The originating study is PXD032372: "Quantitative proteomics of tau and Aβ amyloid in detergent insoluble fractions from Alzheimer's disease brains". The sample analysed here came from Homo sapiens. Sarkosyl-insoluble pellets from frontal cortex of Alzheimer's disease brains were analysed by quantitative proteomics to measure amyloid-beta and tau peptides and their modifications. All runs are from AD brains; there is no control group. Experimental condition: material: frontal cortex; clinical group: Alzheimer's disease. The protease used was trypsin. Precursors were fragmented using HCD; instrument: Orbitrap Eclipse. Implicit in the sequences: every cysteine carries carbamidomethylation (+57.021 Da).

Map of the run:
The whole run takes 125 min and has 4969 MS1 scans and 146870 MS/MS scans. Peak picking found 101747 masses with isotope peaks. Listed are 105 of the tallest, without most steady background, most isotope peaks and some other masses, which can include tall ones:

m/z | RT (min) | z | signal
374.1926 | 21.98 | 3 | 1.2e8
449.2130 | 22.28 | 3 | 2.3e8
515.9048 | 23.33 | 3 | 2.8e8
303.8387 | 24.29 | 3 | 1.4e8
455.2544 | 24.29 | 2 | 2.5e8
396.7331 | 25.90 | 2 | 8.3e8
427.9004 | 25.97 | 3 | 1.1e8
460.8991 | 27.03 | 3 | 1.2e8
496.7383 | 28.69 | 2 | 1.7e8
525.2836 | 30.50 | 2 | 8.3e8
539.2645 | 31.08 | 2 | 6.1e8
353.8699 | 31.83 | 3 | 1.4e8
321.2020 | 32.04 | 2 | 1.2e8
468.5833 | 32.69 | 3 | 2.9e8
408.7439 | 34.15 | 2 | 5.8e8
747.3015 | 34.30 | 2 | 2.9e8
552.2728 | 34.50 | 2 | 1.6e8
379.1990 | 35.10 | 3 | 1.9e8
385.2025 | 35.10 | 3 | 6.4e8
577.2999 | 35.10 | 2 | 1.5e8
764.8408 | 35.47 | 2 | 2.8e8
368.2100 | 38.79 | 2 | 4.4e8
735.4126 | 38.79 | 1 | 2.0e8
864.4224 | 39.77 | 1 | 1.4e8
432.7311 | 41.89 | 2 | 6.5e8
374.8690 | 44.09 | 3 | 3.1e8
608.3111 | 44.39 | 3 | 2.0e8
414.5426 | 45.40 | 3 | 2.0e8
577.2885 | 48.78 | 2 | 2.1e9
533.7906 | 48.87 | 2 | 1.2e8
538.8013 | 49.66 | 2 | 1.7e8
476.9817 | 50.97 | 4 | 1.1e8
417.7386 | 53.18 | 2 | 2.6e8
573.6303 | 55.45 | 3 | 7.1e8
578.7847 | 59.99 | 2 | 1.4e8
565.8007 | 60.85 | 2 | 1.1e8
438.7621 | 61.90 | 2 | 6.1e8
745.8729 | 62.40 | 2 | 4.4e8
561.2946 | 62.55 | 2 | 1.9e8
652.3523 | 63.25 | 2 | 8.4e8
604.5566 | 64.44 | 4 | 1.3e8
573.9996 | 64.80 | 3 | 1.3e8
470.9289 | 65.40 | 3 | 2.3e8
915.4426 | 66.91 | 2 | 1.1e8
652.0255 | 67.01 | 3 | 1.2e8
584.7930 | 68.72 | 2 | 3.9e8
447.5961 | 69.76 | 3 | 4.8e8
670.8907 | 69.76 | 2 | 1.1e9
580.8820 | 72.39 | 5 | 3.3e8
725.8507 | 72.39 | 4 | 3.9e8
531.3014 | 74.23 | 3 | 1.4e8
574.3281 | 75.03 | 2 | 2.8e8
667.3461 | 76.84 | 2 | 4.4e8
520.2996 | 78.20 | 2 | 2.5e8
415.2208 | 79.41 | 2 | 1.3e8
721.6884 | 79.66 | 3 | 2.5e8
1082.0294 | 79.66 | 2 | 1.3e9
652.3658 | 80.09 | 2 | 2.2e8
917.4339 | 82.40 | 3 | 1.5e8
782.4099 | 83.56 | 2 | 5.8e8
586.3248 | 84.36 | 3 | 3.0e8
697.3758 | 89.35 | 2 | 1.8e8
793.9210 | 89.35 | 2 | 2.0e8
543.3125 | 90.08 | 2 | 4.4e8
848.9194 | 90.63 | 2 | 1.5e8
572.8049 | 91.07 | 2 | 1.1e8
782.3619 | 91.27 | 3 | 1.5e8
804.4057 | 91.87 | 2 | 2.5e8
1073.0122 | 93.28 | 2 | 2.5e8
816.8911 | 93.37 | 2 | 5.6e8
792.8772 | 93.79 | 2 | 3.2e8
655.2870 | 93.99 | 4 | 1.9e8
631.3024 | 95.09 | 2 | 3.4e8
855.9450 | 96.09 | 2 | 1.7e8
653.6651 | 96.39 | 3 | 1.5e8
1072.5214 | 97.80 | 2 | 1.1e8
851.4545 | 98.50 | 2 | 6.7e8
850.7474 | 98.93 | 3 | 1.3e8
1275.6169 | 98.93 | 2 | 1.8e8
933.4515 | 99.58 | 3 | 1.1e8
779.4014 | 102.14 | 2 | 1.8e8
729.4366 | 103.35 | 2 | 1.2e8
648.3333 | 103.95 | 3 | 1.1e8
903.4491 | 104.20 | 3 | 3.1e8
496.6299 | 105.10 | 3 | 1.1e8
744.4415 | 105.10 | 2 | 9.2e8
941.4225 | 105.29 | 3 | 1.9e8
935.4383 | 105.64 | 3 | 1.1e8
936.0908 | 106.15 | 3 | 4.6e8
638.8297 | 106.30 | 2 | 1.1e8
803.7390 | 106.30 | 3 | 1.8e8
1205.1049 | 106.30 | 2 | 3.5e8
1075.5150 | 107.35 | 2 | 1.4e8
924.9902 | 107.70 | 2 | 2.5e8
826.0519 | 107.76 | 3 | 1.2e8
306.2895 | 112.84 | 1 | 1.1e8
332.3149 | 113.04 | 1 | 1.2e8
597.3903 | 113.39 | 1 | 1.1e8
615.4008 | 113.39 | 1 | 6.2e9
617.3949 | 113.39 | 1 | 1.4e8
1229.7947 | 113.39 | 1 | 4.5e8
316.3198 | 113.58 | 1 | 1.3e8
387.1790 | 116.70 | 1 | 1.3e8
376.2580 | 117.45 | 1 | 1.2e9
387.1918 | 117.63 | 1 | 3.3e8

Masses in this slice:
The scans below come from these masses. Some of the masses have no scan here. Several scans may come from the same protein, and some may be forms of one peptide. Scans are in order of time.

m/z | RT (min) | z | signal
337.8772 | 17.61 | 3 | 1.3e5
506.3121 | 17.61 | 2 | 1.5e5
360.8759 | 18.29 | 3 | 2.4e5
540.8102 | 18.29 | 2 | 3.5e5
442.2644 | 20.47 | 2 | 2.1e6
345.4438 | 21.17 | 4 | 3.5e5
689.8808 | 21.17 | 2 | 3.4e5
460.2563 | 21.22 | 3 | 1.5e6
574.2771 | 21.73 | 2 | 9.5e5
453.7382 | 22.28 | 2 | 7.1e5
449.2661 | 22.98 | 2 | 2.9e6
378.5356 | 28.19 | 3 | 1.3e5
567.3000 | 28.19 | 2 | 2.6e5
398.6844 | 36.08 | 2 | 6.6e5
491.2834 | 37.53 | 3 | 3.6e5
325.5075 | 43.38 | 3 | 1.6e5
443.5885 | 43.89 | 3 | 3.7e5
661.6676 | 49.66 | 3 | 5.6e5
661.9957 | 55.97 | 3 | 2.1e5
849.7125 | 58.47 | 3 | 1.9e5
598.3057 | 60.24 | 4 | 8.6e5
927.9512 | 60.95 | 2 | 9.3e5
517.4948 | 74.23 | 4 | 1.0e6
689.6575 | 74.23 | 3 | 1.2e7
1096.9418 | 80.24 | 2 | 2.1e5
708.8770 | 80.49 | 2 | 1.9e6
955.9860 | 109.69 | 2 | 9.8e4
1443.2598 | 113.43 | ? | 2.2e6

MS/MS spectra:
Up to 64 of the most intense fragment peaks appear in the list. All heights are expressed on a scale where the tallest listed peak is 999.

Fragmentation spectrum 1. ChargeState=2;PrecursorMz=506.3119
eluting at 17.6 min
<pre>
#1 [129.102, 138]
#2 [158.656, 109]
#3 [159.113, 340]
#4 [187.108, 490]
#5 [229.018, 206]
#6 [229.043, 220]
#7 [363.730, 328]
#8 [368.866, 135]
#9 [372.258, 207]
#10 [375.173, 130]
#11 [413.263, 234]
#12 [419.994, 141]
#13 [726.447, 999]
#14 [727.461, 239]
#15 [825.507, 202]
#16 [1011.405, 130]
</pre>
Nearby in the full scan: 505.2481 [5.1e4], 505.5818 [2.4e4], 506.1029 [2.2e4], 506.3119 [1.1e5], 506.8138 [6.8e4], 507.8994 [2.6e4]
Interpretation: SVVPEKPKK [0.90]
Source protein: Gamma-aminobutyric acid receptor subunit alpha-1 (GABRA1, P14867)
Assignments: 726.447 [y6], 187.108 [b2], 159.113 [a2], 363.730 [y6(2+)], 413.263 [y7(2+)], 372.258 [y3], 825.507 [y7], 129.102 [y1-18]

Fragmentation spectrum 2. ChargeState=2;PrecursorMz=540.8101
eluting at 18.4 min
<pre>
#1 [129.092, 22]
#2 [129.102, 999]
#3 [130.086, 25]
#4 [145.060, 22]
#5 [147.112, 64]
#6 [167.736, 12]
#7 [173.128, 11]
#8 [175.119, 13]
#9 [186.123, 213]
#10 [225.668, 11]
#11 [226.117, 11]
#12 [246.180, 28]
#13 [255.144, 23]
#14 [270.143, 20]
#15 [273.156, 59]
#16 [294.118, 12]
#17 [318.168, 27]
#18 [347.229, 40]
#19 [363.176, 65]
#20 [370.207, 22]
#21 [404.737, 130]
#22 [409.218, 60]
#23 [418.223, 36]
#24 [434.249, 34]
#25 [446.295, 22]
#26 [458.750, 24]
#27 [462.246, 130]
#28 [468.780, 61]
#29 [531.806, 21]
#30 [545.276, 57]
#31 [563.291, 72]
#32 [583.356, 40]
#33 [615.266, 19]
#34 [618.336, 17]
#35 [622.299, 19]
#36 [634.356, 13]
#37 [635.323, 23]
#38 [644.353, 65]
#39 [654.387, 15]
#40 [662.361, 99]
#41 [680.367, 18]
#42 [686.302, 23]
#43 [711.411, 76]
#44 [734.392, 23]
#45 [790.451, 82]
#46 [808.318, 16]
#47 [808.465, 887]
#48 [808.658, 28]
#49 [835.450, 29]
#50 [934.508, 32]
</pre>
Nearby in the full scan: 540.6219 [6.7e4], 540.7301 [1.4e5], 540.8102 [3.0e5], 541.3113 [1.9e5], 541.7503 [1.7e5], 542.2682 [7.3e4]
Interpretation: GKSPAHLKDK [0.90]
Source protein: Rho guanine nucleotide exchange factor 18 (ARHGEF18, Q6ZSZ5)
Assignments: 129.102 [y1-18], 808.465 [y7], 186.123 [b2], 404.737 [y7(2+)], 662.361 [int(PAHLKD)], 790.451 [y7-18], 711.411 [y6], 147.112 [y1], 273.156 [b3], 934.508 [b9], 130.086 [y1-17], 458.750 [b9-18(2+)], 255.144 [b3-18], 370.207 [b4], 531.806 [prec-18(2+)]

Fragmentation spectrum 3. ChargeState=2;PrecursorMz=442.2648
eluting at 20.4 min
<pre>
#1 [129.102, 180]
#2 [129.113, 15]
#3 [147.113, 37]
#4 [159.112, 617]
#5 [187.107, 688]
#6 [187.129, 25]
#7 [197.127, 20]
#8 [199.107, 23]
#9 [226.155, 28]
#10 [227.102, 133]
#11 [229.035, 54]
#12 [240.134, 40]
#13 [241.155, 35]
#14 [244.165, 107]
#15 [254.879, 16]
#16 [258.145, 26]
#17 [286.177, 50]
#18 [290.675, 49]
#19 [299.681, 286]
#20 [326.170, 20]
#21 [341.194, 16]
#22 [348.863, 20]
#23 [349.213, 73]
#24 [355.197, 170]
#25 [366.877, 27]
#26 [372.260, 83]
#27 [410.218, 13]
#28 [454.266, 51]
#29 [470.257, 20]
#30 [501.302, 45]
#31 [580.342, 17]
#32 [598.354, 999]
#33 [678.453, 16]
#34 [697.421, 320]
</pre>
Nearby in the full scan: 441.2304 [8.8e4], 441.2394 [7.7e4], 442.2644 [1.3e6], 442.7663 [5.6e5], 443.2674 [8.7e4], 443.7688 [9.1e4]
Against scan 1, this peptide measures about 128.09 Da lighter. Shared peaks include that scan's b2. Moved by the same mass, divided by the ion's charge: scan 1's y3 to 244.165 (y2 here), y6 to 598.354 (y5 here), y6(2+) to 299.681 (y5(2+) here), y7 to 697.421 (y6 here), y7(2+) to 349.213 (y6(2+) here).
Interpretation: SVVPEKPK [0.99]
Source protein: Gamma-aminobutyric acid receptor subunit alpha-1 (GABRA1, P14867)
Assignments: 598.354 [y5], 187.107 [b2], 159.112 [a2], 697.421 [y6], 299.681 [y5(2+)], 129.102 [y1-18], 355.197 [int(PEK)], 227.102 [int(PE)], 244.165 [y2], 372.260 [y3], 349.213 [y6(2+)], 454.266 [int(VPEK)], 286.177 [b3], 290.675 [y5-18(2+)], 501.302 [y4], 240.134 [int(EK-18)], 147.113 [y1], 226.155 [y2-18], 258.145 [int(EK)], 199.107 [int(PE-28)], 326.170 [int(VPE)], 197.127 [int(VP)], 580.342 [y5-18]

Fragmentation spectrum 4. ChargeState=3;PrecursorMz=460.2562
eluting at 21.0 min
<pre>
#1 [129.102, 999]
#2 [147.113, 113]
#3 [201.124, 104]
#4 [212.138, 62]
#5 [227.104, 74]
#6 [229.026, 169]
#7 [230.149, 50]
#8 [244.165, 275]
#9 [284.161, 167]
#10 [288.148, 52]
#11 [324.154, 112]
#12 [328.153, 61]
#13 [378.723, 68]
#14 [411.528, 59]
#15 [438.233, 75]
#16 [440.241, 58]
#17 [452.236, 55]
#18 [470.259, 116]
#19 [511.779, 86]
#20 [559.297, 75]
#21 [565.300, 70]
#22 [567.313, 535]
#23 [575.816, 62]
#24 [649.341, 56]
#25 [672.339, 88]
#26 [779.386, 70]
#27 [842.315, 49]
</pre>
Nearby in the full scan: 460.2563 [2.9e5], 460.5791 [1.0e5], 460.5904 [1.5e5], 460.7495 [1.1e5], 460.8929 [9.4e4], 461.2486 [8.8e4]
Interpretation: EVKPETKPPEPK [0.99]
Source protein: Gamma-aminobutyric acid receptor subunit alpha-1 (GABRA1, P14867)
Assignments: 129.102 [y1-18], 567.313 [y5], 244.165 [y2], 284.161 [y5(2+)], 470.259 [y4], 147.113 [y1], 324.154 [int(PPE)], 201.124 [a2], 511.779 [y9(2+)], 559.297 [b10-18(2+)], 227.104 [int(PE)], 565.300 [b5-18], 212.138 [int(TK-18)], 230.149 [int(TK)]

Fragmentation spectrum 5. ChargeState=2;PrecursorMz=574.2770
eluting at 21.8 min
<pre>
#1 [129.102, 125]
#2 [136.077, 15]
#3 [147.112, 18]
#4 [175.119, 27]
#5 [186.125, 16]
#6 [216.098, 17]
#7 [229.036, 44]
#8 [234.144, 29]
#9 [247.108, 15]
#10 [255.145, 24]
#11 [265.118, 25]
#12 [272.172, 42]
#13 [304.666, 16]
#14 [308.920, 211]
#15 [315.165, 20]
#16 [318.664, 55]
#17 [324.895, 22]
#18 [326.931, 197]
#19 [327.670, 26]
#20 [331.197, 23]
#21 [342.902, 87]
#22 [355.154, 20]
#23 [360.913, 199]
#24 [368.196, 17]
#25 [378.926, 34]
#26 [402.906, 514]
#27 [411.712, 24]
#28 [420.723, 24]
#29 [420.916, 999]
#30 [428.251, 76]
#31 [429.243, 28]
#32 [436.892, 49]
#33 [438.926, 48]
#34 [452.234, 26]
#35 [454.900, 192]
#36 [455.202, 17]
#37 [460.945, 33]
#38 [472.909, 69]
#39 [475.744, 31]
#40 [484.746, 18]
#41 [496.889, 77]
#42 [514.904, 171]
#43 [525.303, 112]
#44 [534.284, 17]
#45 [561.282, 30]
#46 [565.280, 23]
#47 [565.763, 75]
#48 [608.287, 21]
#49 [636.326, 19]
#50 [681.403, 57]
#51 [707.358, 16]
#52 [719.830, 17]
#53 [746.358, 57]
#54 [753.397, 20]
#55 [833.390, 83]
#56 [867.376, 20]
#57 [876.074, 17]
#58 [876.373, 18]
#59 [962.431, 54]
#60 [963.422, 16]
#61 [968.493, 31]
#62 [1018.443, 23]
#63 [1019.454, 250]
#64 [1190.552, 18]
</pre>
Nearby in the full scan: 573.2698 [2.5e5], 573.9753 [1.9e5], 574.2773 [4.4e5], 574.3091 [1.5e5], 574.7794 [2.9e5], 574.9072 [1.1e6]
Interpretation: KGESGQSW(ox)PR [0.75]
Source protein: Prostaglandin E synthase 3 (PTGES3, Q15185), if the peptide is right
Assignments: 1019.454 [y9], 833.390 [y7], 565.763 [prec-17(2+)], 746.358 [y6], 962.431 [y8], 272.172 [y2], 561.282 [y4], 175.119 [y1], 255.145 [y2-17], 565.280 [prec-18(2+)], 315.165 [b3], 186.125 [b2]

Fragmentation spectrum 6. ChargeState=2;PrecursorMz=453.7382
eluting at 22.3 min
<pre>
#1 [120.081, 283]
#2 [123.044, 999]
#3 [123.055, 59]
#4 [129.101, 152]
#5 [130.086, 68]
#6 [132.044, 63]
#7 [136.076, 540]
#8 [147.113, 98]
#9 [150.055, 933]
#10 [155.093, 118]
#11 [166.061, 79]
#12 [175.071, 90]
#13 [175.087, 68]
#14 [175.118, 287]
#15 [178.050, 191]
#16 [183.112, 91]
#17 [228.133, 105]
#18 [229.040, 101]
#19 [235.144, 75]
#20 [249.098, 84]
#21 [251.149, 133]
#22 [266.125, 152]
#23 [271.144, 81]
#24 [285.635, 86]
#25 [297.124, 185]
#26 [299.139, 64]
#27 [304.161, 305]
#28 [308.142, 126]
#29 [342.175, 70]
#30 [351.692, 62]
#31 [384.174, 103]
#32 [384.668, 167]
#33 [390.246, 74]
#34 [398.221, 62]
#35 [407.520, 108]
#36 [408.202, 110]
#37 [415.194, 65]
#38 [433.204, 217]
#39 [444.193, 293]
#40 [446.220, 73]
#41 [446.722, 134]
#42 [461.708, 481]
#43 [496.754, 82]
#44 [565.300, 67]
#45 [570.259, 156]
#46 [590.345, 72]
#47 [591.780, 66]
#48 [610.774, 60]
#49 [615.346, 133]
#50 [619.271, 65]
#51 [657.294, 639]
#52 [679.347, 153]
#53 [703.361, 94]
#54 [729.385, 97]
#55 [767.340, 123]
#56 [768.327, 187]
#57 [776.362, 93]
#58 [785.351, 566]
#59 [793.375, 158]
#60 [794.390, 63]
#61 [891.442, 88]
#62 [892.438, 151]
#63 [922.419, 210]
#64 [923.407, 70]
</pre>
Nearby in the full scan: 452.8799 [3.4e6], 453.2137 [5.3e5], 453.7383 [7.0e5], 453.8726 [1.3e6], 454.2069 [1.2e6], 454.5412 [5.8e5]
Interpretation: LNNLM(ox)ASK [0.90]
Source protein: Gamma-aminobutyric acid receptor subunit alpha-1 (GABRA1, P14867) (or a close relative)
Assignments: 793.375 [y7], 679.347 [y6], 129.101 [y1-18], 615.346 [y6-64], 228.133 [b2], 147.113 [y1], 729.385 [y7-64], 776.362 [y7-17], 342.175 [b3], 130.086 [y1-17], 565.300 [y5]

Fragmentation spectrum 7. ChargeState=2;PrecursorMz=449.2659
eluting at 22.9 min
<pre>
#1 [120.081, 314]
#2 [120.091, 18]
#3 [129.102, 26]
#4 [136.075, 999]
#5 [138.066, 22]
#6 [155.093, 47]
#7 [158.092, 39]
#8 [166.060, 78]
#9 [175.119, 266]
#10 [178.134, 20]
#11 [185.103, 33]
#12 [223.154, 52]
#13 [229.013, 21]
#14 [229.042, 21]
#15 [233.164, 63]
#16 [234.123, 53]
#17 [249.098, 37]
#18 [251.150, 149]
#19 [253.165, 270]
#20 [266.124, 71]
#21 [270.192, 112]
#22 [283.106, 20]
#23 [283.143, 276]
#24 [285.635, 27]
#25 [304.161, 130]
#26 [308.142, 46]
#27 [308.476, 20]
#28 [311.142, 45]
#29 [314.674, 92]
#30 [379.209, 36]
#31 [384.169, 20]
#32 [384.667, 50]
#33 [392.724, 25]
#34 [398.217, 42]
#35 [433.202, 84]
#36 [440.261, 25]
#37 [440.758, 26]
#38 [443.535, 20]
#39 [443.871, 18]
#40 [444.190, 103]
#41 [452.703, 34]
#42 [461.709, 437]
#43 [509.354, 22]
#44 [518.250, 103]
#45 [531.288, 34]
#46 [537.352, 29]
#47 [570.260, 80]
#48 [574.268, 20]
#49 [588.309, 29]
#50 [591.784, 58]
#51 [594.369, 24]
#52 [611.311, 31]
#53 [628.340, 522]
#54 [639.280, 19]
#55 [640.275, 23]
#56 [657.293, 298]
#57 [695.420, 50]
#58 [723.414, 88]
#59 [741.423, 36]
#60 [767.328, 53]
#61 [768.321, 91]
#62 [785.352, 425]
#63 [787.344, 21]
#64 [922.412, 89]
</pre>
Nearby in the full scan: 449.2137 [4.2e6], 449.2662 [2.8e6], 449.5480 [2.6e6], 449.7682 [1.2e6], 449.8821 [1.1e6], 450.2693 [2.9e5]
Interpretation: LRPGLGER [0.99]
Source protein: Gamma-aminobutyric acid receptor subunit alpha-1 (GABRA1, P14867) (or a close relative)
Assignments: 628.340 [y6], 253.165 [b2-17], 175.119 [y1], 304.161 [y2], 270.192 [b2], 314.674 [y6(2+)], 723.414 [b7], 695.420 [a7], 158.092 [y1-17], 531.288 [y5], 611.311 [y6-17], 537.352 [b5], 440.261 [prec-18(2+)], 392.724 [y7(2+)], 594.369 [b6], 509.354 [a5]
Further peaks fit a co-eluting peptide: YFLHQSHEER (3+, m/z 449.21): 433.202 [y3], 570.260 [y4], 657.293 [y5], 785.352 [y6], 922.412 [y7]

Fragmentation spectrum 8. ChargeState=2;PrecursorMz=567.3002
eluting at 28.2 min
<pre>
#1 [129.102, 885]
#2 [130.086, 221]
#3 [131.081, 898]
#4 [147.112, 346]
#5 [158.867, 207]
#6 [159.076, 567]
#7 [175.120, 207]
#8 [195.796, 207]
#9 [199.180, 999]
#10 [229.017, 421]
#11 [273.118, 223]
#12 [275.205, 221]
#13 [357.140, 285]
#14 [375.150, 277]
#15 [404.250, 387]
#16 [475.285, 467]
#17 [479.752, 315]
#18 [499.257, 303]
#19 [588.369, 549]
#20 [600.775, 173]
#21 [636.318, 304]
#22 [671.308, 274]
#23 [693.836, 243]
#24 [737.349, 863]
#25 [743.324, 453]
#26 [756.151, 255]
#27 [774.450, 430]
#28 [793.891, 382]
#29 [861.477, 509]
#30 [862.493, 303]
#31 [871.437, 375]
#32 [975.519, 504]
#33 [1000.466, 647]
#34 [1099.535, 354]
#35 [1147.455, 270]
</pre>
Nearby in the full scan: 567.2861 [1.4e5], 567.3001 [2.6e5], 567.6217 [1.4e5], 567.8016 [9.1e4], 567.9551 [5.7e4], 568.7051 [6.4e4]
Interpretation: SANSWLAEKK [0.99]
Source protein: Uncharacterized protein KIAA0513 (KIAA0513, O60268)
Assignments: 131.081 [a2], 129.102 [y1-18], 159.076 [b2], 588.369 [y5], 861.477 [y7], 975.519 [y8], 475.285 [y4], 774.450 [y6], 404.250 [y3], 147.112 [y1], 479.752 [y8-17(2+)], 273.118 [b3], 130.086 [y1-17], 275.205 [y2]
Further peaks fit a co-eluting peptide: LLSDATVEKDESHAGK (3+, m/z 567.29): 499.257 [y5], 743.324 [y7], 1000.466 [y9], 1099.535 [y10]

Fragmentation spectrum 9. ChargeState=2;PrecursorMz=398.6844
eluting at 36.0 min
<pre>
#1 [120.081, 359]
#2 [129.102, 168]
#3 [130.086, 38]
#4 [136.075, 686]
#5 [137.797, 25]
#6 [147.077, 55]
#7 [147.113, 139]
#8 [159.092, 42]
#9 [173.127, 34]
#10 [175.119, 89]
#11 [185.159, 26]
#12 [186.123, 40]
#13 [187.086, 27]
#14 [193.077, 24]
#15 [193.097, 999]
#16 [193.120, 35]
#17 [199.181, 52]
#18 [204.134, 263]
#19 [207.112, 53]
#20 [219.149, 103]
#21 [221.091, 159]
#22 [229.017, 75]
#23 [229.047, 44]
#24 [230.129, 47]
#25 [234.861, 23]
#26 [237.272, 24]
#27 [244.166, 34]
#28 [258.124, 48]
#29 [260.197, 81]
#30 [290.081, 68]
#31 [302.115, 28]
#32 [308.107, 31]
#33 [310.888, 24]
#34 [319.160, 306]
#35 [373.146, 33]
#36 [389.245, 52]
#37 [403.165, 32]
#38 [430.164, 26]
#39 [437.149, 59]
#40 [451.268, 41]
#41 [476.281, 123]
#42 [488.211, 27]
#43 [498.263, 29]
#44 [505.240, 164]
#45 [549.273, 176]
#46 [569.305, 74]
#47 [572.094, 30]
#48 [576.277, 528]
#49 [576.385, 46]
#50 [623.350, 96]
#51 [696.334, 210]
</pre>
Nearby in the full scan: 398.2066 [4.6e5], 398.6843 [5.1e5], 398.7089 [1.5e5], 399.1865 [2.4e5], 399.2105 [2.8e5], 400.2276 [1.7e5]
Interpretation: GYAWDGK [0.99]
Source protein: Gamma-aminobutyric acid receptor subunit alpha-1 (GABRA1, P14867)
Assignments: 193.097 [a2], 136.075 [Y immonium], 576.277 [y5], 319.160 [y3], 204.134 [y2], 129.102 [y1-18], 505.240 [y4], 221.091 [b2], 147.113 [y1], 258.124 [int(AW)], 230.129 [int(AW-28)], 159.092 [W immonium], 186.123 [y2-18], 130.086 [y1-17], 302.115 [int(WD)], 488.211 [y4-17]

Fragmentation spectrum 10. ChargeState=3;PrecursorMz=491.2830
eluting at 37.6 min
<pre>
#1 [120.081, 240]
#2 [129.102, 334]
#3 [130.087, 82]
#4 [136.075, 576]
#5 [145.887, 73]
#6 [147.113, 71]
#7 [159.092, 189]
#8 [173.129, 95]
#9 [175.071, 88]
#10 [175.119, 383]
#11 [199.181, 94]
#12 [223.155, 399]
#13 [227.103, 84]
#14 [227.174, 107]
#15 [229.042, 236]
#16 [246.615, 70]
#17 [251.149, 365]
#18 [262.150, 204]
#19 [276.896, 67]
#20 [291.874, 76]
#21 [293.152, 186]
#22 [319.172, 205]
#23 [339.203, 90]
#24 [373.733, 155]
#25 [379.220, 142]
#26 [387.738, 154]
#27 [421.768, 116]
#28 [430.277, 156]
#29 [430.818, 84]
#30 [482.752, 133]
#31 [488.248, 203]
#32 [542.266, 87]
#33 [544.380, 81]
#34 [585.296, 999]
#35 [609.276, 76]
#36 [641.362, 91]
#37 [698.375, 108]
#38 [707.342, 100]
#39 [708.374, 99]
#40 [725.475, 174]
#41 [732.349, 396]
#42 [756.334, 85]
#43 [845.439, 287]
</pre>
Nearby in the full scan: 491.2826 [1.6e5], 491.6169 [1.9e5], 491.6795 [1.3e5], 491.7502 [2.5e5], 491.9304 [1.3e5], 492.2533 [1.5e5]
Interpretation: HIGKPQLLPPESR [0.99]
Source protein: Uncharacterized protein KIAA0513 (KIAA0513, O60268)
Assignments: 585.296 [y5], 223.155 [a2], 175.119 [y1], 251.149 [b2], 262.150 [y2], 488.248 [y4], 293.152 [y5(2+)], 387.738 [b7(2+)], 379.220 [b7-17(2+)], 698.375 [y6], 339.203 [int(PQL)]

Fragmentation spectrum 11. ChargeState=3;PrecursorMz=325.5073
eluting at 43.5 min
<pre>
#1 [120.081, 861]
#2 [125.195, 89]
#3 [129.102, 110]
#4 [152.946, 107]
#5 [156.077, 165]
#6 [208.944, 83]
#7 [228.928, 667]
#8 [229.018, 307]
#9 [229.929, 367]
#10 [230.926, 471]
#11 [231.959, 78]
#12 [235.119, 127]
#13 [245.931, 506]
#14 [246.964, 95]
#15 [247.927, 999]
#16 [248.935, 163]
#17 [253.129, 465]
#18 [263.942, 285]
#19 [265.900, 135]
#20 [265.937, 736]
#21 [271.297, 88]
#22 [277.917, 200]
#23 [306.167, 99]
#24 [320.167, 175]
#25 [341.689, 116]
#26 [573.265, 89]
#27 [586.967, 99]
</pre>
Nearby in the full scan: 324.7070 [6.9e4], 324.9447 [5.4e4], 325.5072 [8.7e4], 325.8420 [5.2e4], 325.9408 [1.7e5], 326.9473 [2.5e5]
Interpretation: no peptide assigned

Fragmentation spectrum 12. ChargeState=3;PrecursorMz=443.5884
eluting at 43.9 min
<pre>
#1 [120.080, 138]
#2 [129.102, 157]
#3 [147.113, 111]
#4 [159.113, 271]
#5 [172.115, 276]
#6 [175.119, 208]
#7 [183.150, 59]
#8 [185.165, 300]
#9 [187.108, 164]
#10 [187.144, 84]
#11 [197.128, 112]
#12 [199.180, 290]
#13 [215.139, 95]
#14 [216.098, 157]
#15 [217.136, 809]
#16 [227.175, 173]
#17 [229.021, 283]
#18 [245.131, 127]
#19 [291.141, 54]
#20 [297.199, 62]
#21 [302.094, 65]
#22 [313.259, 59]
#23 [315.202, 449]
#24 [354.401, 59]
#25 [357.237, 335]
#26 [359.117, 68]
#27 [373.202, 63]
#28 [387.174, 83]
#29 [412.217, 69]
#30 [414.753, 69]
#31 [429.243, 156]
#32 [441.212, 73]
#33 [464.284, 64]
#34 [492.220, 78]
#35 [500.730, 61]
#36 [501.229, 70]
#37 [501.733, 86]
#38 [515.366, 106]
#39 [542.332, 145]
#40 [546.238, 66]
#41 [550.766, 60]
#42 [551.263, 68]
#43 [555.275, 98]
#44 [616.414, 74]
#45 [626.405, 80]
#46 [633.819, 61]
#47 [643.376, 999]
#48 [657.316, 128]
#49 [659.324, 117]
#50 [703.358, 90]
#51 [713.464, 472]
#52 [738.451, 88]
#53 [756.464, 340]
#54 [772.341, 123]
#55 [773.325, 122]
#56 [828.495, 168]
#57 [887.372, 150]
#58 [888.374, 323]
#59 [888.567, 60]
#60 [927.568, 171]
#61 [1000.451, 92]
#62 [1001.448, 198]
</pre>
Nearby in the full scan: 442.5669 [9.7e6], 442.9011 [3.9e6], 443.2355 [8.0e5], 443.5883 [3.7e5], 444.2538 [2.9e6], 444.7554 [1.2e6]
Interpretation: SQSVVDPTVLKR [0.99]
Source protein: Clavesin-2 (CLVS2, Q5SYC1)
Assignments: 713.464 [y6], 357.237 [y6(2+)], 175.119 [y1], 927.568 [y8], 828.495 [y7], 216.098 [b2], 515.366 [y4], 616.414 [y5], 414.753 [y7(2+)], 464.284 [y8(2+)]
Further peaks fit a co-eluting peptide: MLTINPAK (2+, m/z 444.25): 147.113 [y1], 245.131 [b2], 315.202 [y3], 429.243 [y4], 542.332 [y5], 643.376 [y6], 756.464 [y7]

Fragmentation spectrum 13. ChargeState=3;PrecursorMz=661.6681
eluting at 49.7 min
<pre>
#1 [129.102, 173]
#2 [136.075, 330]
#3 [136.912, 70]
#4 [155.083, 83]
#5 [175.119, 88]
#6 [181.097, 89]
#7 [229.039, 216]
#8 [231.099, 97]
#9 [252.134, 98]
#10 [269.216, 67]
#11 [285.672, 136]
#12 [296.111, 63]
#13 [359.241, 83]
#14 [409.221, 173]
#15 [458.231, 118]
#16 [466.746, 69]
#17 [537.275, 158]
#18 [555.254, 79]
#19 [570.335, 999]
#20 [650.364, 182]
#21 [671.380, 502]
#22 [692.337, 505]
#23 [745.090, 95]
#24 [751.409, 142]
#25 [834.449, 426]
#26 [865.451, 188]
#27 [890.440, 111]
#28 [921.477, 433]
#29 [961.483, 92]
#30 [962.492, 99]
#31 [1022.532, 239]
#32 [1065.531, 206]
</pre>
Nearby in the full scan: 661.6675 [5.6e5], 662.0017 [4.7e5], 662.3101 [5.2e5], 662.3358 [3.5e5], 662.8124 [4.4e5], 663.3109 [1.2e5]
Interpretation: KNNTYAPTATSYTPNLAR [0.99]
Source protein: Gamma-aminobutyric acid receptor subunit alpha-1 (GABRA1, P14867)
Assignments: 570.335 [y5], 692.337 [b6], 671.380 [y6], 921.477 [y8], 834.449 [y7], 136.075 [Y immonium], 1022.532 [y9], 409.221 [y7-17(2+)], 285.672 [y5(2+)], 458.231 [b4], 890.440 [b8], 962.492 [b9 M+1], 961.483 [b9], 175.119 [y1], 359.241 [y3]
Further peaks fit a co-eluting peptide: EEAENTLQSFR (2+, m/z 662.31): 537.275 [y4], 650.364 [y5], 751.409 [y6], 865.451 [y7], 1065.531 [y9]

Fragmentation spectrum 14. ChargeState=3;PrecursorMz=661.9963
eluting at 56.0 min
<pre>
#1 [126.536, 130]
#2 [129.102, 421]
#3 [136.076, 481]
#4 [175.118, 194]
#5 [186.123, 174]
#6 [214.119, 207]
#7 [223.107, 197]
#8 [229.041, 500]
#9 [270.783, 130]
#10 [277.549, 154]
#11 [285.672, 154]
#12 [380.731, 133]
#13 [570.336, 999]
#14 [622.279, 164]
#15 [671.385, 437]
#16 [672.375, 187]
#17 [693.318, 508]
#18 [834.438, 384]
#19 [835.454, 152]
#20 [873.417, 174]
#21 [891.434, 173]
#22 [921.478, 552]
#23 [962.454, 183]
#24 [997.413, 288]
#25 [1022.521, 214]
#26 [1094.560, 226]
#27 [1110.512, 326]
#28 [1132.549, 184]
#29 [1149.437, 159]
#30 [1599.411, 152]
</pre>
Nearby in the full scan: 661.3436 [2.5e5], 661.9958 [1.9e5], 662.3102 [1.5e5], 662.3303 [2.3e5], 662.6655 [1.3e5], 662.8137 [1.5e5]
Against scan 13, this peptide measures about 0.98 Da heavier. Shared peaks include scan 13's y1, y5, y5(2+), y6, y7, y8 and y9. Shifted by that mass: that scan's b6 to 693.318, b8 to 891.434, b9 to 962.454.
Interpretation: KNN(deam)TYAPTATSYTPNLAR [0.50]; KN(deam)NTYAPTATSYTPNLAR [0.45]
Same sequence; the site is what is uncertain.
Source protein: Gamma-aminobutyric acid receptor subunit alpha-1 (GABRA1, P14867)
Assignments (top candidate): 570.336 [y5], 921.478 [y8], 693.318 [b6], 136.076 [Y immonium], 671.385 [y6], 834.438 [y7], 1022.521 [y9], 175.118 [y1], 962.454 [b9], 873.417 [b8-18], 891.434 [b8], 622.279 [b5], 285.672 [y5(2+)]

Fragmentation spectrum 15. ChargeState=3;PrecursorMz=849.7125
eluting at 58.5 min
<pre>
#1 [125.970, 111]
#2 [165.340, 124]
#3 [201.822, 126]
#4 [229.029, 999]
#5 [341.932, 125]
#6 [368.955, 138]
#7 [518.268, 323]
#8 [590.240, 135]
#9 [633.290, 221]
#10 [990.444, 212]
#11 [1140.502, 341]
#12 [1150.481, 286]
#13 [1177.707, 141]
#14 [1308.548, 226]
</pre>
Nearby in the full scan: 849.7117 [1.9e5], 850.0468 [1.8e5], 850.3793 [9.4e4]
Interpretation: SLLTHGEDGTEVSACEDLDGASQR [0.90]
Source protein: Synaptotagmin-16 (SYT16, Q17RD7)
Assignments: 1140.502 [b11], 518.268 [y5], 1150.481 [y10], 1308.548 [y12], 633.290 [y6], 990.444 [y9]

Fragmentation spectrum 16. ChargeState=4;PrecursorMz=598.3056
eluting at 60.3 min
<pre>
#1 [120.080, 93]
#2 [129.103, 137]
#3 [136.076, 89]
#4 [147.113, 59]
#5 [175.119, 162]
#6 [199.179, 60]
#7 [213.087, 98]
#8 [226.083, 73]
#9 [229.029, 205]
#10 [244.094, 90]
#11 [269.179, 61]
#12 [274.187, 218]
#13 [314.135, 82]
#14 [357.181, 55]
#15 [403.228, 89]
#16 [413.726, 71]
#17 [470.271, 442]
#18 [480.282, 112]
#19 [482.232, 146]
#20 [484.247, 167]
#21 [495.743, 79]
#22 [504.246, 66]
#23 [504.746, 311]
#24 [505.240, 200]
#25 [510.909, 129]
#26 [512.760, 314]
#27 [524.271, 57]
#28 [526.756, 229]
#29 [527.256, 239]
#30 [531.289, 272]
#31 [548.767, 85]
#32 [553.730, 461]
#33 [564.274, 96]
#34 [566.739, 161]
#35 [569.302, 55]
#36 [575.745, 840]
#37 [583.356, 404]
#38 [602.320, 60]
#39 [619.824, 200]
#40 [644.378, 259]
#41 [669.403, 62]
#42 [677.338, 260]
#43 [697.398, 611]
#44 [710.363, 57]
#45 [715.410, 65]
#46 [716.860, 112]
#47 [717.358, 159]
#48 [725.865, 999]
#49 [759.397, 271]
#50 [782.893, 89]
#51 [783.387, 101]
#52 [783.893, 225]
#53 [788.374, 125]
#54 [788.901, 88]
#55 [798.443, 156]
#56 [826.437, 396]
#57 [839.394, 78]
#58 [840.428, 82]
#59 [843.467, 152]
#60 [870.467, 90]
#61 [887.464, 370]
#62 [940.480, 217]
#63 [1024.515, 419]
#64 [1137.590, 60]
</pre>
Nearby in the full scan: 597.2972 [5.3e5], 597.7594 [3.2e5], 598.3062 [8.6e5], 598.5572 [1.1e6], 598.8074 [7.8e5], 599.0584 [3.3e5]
Interpretation: ARLELNENPDTLHQDIQEVR [0.99]
Source protein: Clavesin-2 (CLVS2, Q5SYC1)
Assignments: 725.865 [y12(2+)], 697.398 [b6], 470.271 [b4], 1024.515 [y8], 583.356 [b5], 826.437 [b7], 887.464 [y7], 512.760 [y8(2+)], 531.289 [y4], 759.397 [y6], 677.338 [y11(2+)], 644.378 [y5], 274.187 [y2], 940.480 [b8], 619.824 [y10(2+)], 484.247 [y12(3+)], 175.119 [y1], 717.358 [y12-17(2+)], 798.443 [a7], 716.860 [y12-18(2+)], 783.387 [y13(2+) M+1], 213.087 [int(PD)], 564.274 [int(PDTLH)], 244.094 [int(NE)], 403.228 [y3], 782.893 [y13(2+)], 314.135 [int(PDT)], 226.083 [int(NE-18)], 413.726 [b7(2+)], 504.246 [y8-17(2+)], 669.403 [a6], 1137.590 [y9], 569.302 [y9(2+)]

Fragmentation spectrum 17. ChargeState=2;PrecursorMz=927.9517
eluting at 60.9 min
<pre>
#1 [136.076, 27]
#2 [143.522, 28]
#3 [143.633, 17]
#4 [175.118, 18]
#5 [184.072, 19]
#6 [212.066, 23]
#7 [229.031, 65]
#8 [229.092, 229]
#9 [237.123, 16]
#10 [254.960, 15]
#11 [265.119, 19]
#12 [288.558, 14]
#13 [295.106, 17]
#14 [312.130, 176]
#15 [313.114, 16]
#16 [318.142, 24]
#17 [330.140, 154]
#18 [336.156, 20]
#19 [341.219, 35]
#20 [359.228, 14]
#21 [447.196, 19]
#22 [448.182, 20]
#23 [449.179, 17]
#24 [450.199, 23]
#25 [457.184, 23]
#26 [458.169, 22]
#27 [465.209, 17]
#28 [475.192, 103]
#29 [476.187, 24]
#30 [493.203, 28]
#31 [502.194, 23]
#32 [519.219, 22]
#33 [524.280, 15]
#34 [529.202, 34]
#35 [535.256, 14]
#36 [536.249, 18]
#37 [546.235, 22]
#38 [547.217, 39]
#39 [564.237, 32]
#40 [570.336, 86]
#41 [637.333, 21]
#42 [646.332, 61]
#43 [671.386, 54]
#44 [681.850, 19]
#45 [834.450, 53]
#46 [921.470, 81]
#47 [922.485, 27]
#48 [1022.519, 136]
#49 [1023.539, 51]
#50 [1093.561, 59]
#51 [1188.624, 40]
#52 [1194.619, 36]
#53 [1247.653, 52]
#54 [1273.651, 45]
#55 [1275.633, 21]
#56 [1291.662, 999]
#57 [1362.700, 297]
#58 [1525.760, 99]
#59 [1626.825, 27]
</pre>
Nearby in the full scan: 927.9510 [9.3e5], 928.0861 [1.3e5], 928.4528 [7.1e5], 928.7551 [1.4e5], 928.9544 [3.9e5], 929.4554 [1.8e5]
Compared with scan 13, this peptide measures about 128.09 Da lighter. Recurring here: that scan's y1, y5, y6, y7, y8 and y9. Moved by the same mass: that scan's b4 to 330.140 (b3 here), b6 to 564.237 (b5 here).
Interpretation: NNTYAPTATSYTPNLAR [0.99]
Source protein: Gamma-aminobutyric acid receptor subunit alpha-1 (GABRA1, P14867)
Assignments: 1291.662 [y12], 1362.700 [y13], 229.092 [b2], 312.130 [b3-18], 330.140 [b3], 1022.519 [y9], 475.192 [b4-18], 1525.760 [y14], 570.336 [y5], 921.470 [y8], 646.332 [y12(2+)], 1093.561 [y10], 671.386 [y6], 834.450 [y7], 1273.651 [y12-18], 547.217 [b5-17], 1194.619 [y11], 564.237 [b5], 493.203 [b4], 136.076 [Y immonium], 1626.825 [y15], 318.142 [int(TYA-18)], 476.187 [b4-17], 212.066 [b2-17], 450.199 [int(NTYA)], 546.235 [b5-18], 637.333 [y12-18(2+)], 336.156 [int(TYA)], 265.119 [int(TY)], 681.850 [y13(2+)], 175.118 [y1], 536.249 [a5], 465.209 [a4], 313.114 [b3-17], 237.123 [int(TY-28)]

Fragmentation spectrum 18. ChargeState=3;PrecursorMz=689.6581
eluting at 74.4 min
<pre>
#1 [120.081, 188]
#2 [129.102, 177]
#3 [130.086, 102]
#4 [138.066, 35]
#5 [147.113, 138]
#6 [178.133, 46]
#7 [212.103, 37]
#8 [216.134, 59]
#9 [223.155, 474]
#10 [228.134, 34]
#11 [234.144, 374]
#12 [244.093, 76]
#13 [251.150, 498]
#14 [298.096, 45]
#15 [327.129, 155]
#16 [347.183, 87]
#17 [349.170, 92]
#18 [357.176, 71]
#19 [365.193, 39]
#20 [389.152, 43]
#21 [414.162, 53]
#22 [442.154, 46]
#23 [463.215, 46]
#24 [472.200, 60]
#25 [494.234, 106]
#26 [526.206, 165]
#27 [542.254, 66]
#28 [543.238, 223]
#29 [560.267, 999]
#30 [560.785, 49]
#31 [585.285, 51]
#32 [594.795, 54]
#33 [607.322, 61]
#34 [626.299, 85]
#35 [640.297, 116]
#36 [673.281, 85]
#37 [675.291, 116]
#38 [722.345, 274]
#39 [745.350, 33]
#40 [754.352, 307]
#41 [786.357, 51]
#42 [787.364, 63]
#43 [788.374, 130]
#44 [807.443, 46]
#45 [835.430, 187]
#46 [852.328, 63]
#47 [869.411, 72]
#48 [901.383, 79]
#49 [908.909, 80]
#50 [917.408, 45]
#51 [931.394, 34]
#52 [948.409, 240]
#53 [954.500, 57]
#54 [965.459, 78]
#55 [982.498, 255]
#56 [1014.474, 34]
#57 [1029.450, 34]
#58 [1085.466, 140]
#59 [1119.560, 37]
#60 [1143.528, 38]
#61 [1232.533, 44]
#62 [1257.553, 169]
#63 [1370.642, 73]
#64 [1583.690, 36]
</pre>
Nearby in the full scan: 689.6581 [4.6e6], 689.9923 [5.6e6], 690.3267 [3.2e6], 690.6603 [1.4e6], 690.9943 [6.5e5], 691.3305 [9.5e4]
Interpretation: HLNEIDLFHCIDPNDSK [0.99]
Source protein: Prostaglandin E synthase 3 (PTGES3, Q15185)
Assignments: 560.267 [y5], 251.150 [b2], 223.155 [a2], 234.144 [y2], 754.352 [b12(2+)], 722.345 [b6], 982.498 [b8], 948.409 [y8], 543.238 [y9(2+)], 120.081 [F immonium], 835.430 [b7], 129.102 [y1-18], 526.206 [int(HCID)], 327.129 [int(DPN)], 1085.466 [y9], 147.113 [y1], 788.374 [y7], 675.291 [y6], 640.297 [b10(2+)], 494.234 [b4], 130.086 [y1-17], 349.170 [y3], 347.183 [b3-18], 908.909 [y15(2+)], 965.459 [y16(2+)], 244.093 [int(NE)], 357.176 [int(LNE)], 542.254 [y5-18], 787.364 [y13(2+)], 607.322 [b5], 472.200 [int(NEID)], 216.134 [y2-18], 954.500 [a8], 414.162 [int(PNDS)], 463.215 [y4], 442.154 [int(DPND)], 298.096 [int(HC)], 917.408 [b15(2+)], 1232.533 [y10], 365.193 [b3], 1119.560 [b9], 212.103 [int(PN)], 228.134 [int(LN)], 745.350 [b12-18(2+)]

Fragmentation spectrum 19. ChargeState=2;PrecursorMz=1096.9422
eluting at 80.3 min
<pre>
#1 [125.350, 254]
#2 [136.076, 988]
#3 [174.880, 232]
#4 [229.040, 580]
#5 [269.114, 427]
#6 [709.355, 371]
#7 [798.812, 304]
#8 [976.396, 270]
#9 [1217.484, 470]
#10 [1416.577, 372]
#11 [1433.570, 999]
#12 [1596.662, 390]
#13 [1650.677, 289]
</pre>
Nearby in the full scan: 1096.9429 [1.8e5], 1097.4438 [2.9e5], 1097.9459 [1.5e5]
Interpretation: TLLDHEYDDDSEYNVDSY [0.85]
Source protein: Clavesin-2 (CLVS2, Q5SYC1)
Assignments: 1433.570 [b12], 136.076 [Y immonium], 1217.484 [b10], 269.114 [y2], 1596.662 [b13], 709.355 [b6], 798.812 [b13(2+)], 976.396 [y8]

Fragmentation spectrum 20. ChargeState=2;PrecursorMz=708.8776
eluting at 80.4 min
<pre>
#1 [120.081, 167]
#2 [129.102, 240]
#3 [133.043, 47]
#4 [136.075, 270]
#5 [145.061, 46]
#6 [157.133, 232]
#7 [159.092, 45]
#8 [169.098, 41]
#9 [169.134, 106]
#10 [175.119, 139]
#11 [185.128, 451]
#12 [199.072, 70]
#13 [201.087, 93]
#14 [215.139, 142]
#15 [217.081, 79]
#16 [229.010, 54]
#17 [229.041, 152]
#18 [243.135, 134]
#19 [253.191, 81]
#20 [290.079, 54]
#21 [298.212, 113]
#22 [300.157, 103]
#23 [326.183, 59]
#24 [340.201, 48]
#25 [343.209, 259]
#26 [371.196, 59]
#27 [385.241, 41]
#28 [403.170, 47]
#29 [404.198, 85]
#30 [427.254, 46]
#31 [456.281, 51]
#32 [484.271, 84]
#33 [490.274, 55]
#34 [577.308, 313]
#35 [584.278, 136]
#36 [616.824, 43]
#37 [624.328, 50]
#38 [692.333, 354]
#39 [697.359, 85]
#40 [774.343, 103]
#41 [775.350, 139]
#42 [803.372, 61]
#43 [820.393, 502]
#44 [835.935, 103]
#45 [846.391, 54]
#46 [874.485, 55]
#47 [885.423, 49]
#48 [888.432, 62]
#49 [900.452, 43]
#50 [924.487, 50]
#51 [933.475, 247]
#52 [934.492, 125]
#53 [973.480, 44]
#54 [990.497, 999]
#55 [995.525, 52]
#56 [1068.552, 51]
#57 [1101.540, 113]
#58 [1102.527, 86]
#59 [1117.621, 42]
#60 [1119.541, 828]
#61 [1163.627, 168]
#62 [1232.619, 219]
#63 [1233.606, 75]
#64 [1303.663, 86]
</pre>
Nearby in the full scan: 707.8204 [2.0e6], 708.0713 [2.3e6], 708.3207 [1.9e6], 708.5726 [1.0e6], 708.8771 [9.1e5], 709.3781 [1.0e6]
Interpretation: LAIEGLQDSFPAR [0.99]
Source protein: Clavesin-2 (CLVS2, Q5SYC1) (or a close relative)
Assignments: 990.497 [y9], 1119.541 [y10], 820.393 [y7], 185.128 [b2], 692.333 [y6], 577.308 [y5], 343.209 [y3], 933.475 [y8], 157.133 [a2], 1232.619 [y11], 120.081 [F immonium], 215.139 [int(IE-28)], 175.119 [y1], 243.135 [int(IE)], 1101.540 [y10-18], 298.212 [b3], 300.157 [int(IEG)], 1303.663 [y12], 1102.527 [y10-17], 484.271 [b5], 803.372 [y7-17], 326.183 [y3-17], 490.274 [y4], 456.281 [a5], 427.254 [b4], 973.480 [y9-17], 616.824 [y11(2+)], 169.098 [int(PA)]

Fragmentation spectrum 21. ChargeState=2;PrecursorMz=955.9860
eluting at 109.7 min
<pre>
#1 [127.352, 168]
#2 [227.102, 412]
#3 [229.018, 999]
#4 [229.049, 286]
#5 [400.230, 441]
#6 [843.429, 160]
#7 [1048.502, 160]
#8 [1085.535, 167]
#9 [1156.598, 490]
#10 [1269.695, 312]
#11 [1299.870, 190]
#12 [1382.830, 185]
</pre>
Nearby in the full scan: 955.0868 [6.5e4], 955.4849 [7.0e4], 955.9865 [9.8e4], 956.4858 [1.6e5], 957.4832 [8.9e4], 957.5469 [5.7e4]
Interpretation: DWPEILAELTNLDPQR picked at isotope +1 [0.90]
Source protein: Krev interaction trapped protein 1 (KRIT1, O00522)
Assignments: 1156.598 [y10], 400.230 [y3], 1269.695 [y11], 843.429 [y7]

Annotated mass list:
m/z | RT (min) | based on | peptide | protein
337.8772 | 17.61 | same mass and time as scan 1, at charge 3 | SVVPEKPKK | GABRA1
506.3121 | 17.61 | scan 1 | SVVPEKPKK | GABRA1
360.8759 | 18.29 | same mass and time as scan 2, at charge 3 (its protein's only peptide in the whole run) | GKSPAHLKDK | ARHGEF18 (rests on one peptide)
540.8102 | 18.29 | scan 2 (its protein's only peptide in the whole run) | GKSPAHLKDK | ARHGEF18 (rests on one peptide)
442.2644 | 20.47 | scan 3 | SVVPEKPK | GABRA1
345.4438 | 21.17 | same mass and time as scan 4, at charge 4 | EVKPETKPPEPK | GABRA1
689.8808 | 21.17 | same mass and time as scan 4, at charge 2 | EVKPETKPPEPK | GABRA1
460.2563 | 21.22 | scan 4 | EVKPETKPPEPK | GABRA1
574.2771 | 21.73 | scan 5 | KGESGQSW(ox)PR (uncertain) | PTGES3, if the peptide is right
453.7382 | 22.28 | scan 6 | LNNLM(ox)ASK | GABRA1 (or a close relative)
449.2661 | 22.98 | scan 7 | LRPGLGER | GABRA1 (or a close relative)
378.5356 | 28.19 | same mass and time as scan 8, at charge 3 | SANSWLAEKK | KIAA0513
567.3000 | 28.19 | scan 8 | SANSWLAEKK | KIAA0513
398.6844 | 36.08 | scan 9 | GYAWDGK | GABRA1
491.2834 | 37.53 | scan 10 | HIGKPQLLPPESR | KIAA0513
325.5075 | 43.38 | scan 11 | unlabelled | -
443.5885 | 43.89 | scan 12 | SQSVVDPTVLKR | CLVS2
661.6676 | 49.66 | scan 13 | KNNTYAPTATSYTPNLAR | GABRA1
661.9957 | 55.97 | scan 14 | KNN(deam)TYAPTATSYTPNLAR (site uncertain) | GABRA1
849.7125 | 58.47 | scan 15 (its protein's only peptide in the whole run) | SLLTHGEDGTEVSACEDLDGASQR | SYT16 (rests on one peptide)
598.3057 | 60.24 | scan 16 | ARLELNENPDTLHQDIQEVR | CLVS2
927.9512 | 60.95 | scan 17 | NNTYAPTATSYTPNLAR | GABRA1
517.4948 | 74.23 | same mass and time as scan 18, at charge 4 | HLNEIDLFHCIDPNDSK | PTGES3
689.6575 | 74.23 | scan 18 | HLNEIDLFHCIDPNDSK | PTGES3
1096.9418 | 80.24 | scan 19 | TLLDHEYDDDSEYNVDSY | CLVS2
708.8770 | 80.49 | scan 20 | LAIEGLQDSFPAR | CLVS2 (or a close relative)
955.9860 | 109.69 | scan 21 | DWPEILAELTNLDPQR picked at isotope +1 | KRIT1
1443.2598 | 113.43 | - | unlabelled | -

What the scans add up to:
- Scans 1, 3, 4, 6, 7, 9, 13, 14 and 17: 8 peptides of Gamma-aminobutyric acid receptor subunit alpha-1 (GABRA1, P14867). These scans cover residues 57-64, 113-120, 341-356, 364-381 and 399-410 of its 456 residues. 2 of the peptides could also come from a close relative.
- Scans 8 and 10: 2 peptides of Uncharacterized protein KIAA0513 (KIAA0513, O60268). These scans cover residues 190-202 and 215-224 of its 411 residues.
- Scans 12, 16, 19 and 20: 4 peptides of Clavesin-2 (CLVS2, Q5SYC1). These scans cover residues 16-35, 182-194, 264-281 and 300-311 of its 327 residues. 1 of the peptides could also come from a close relative.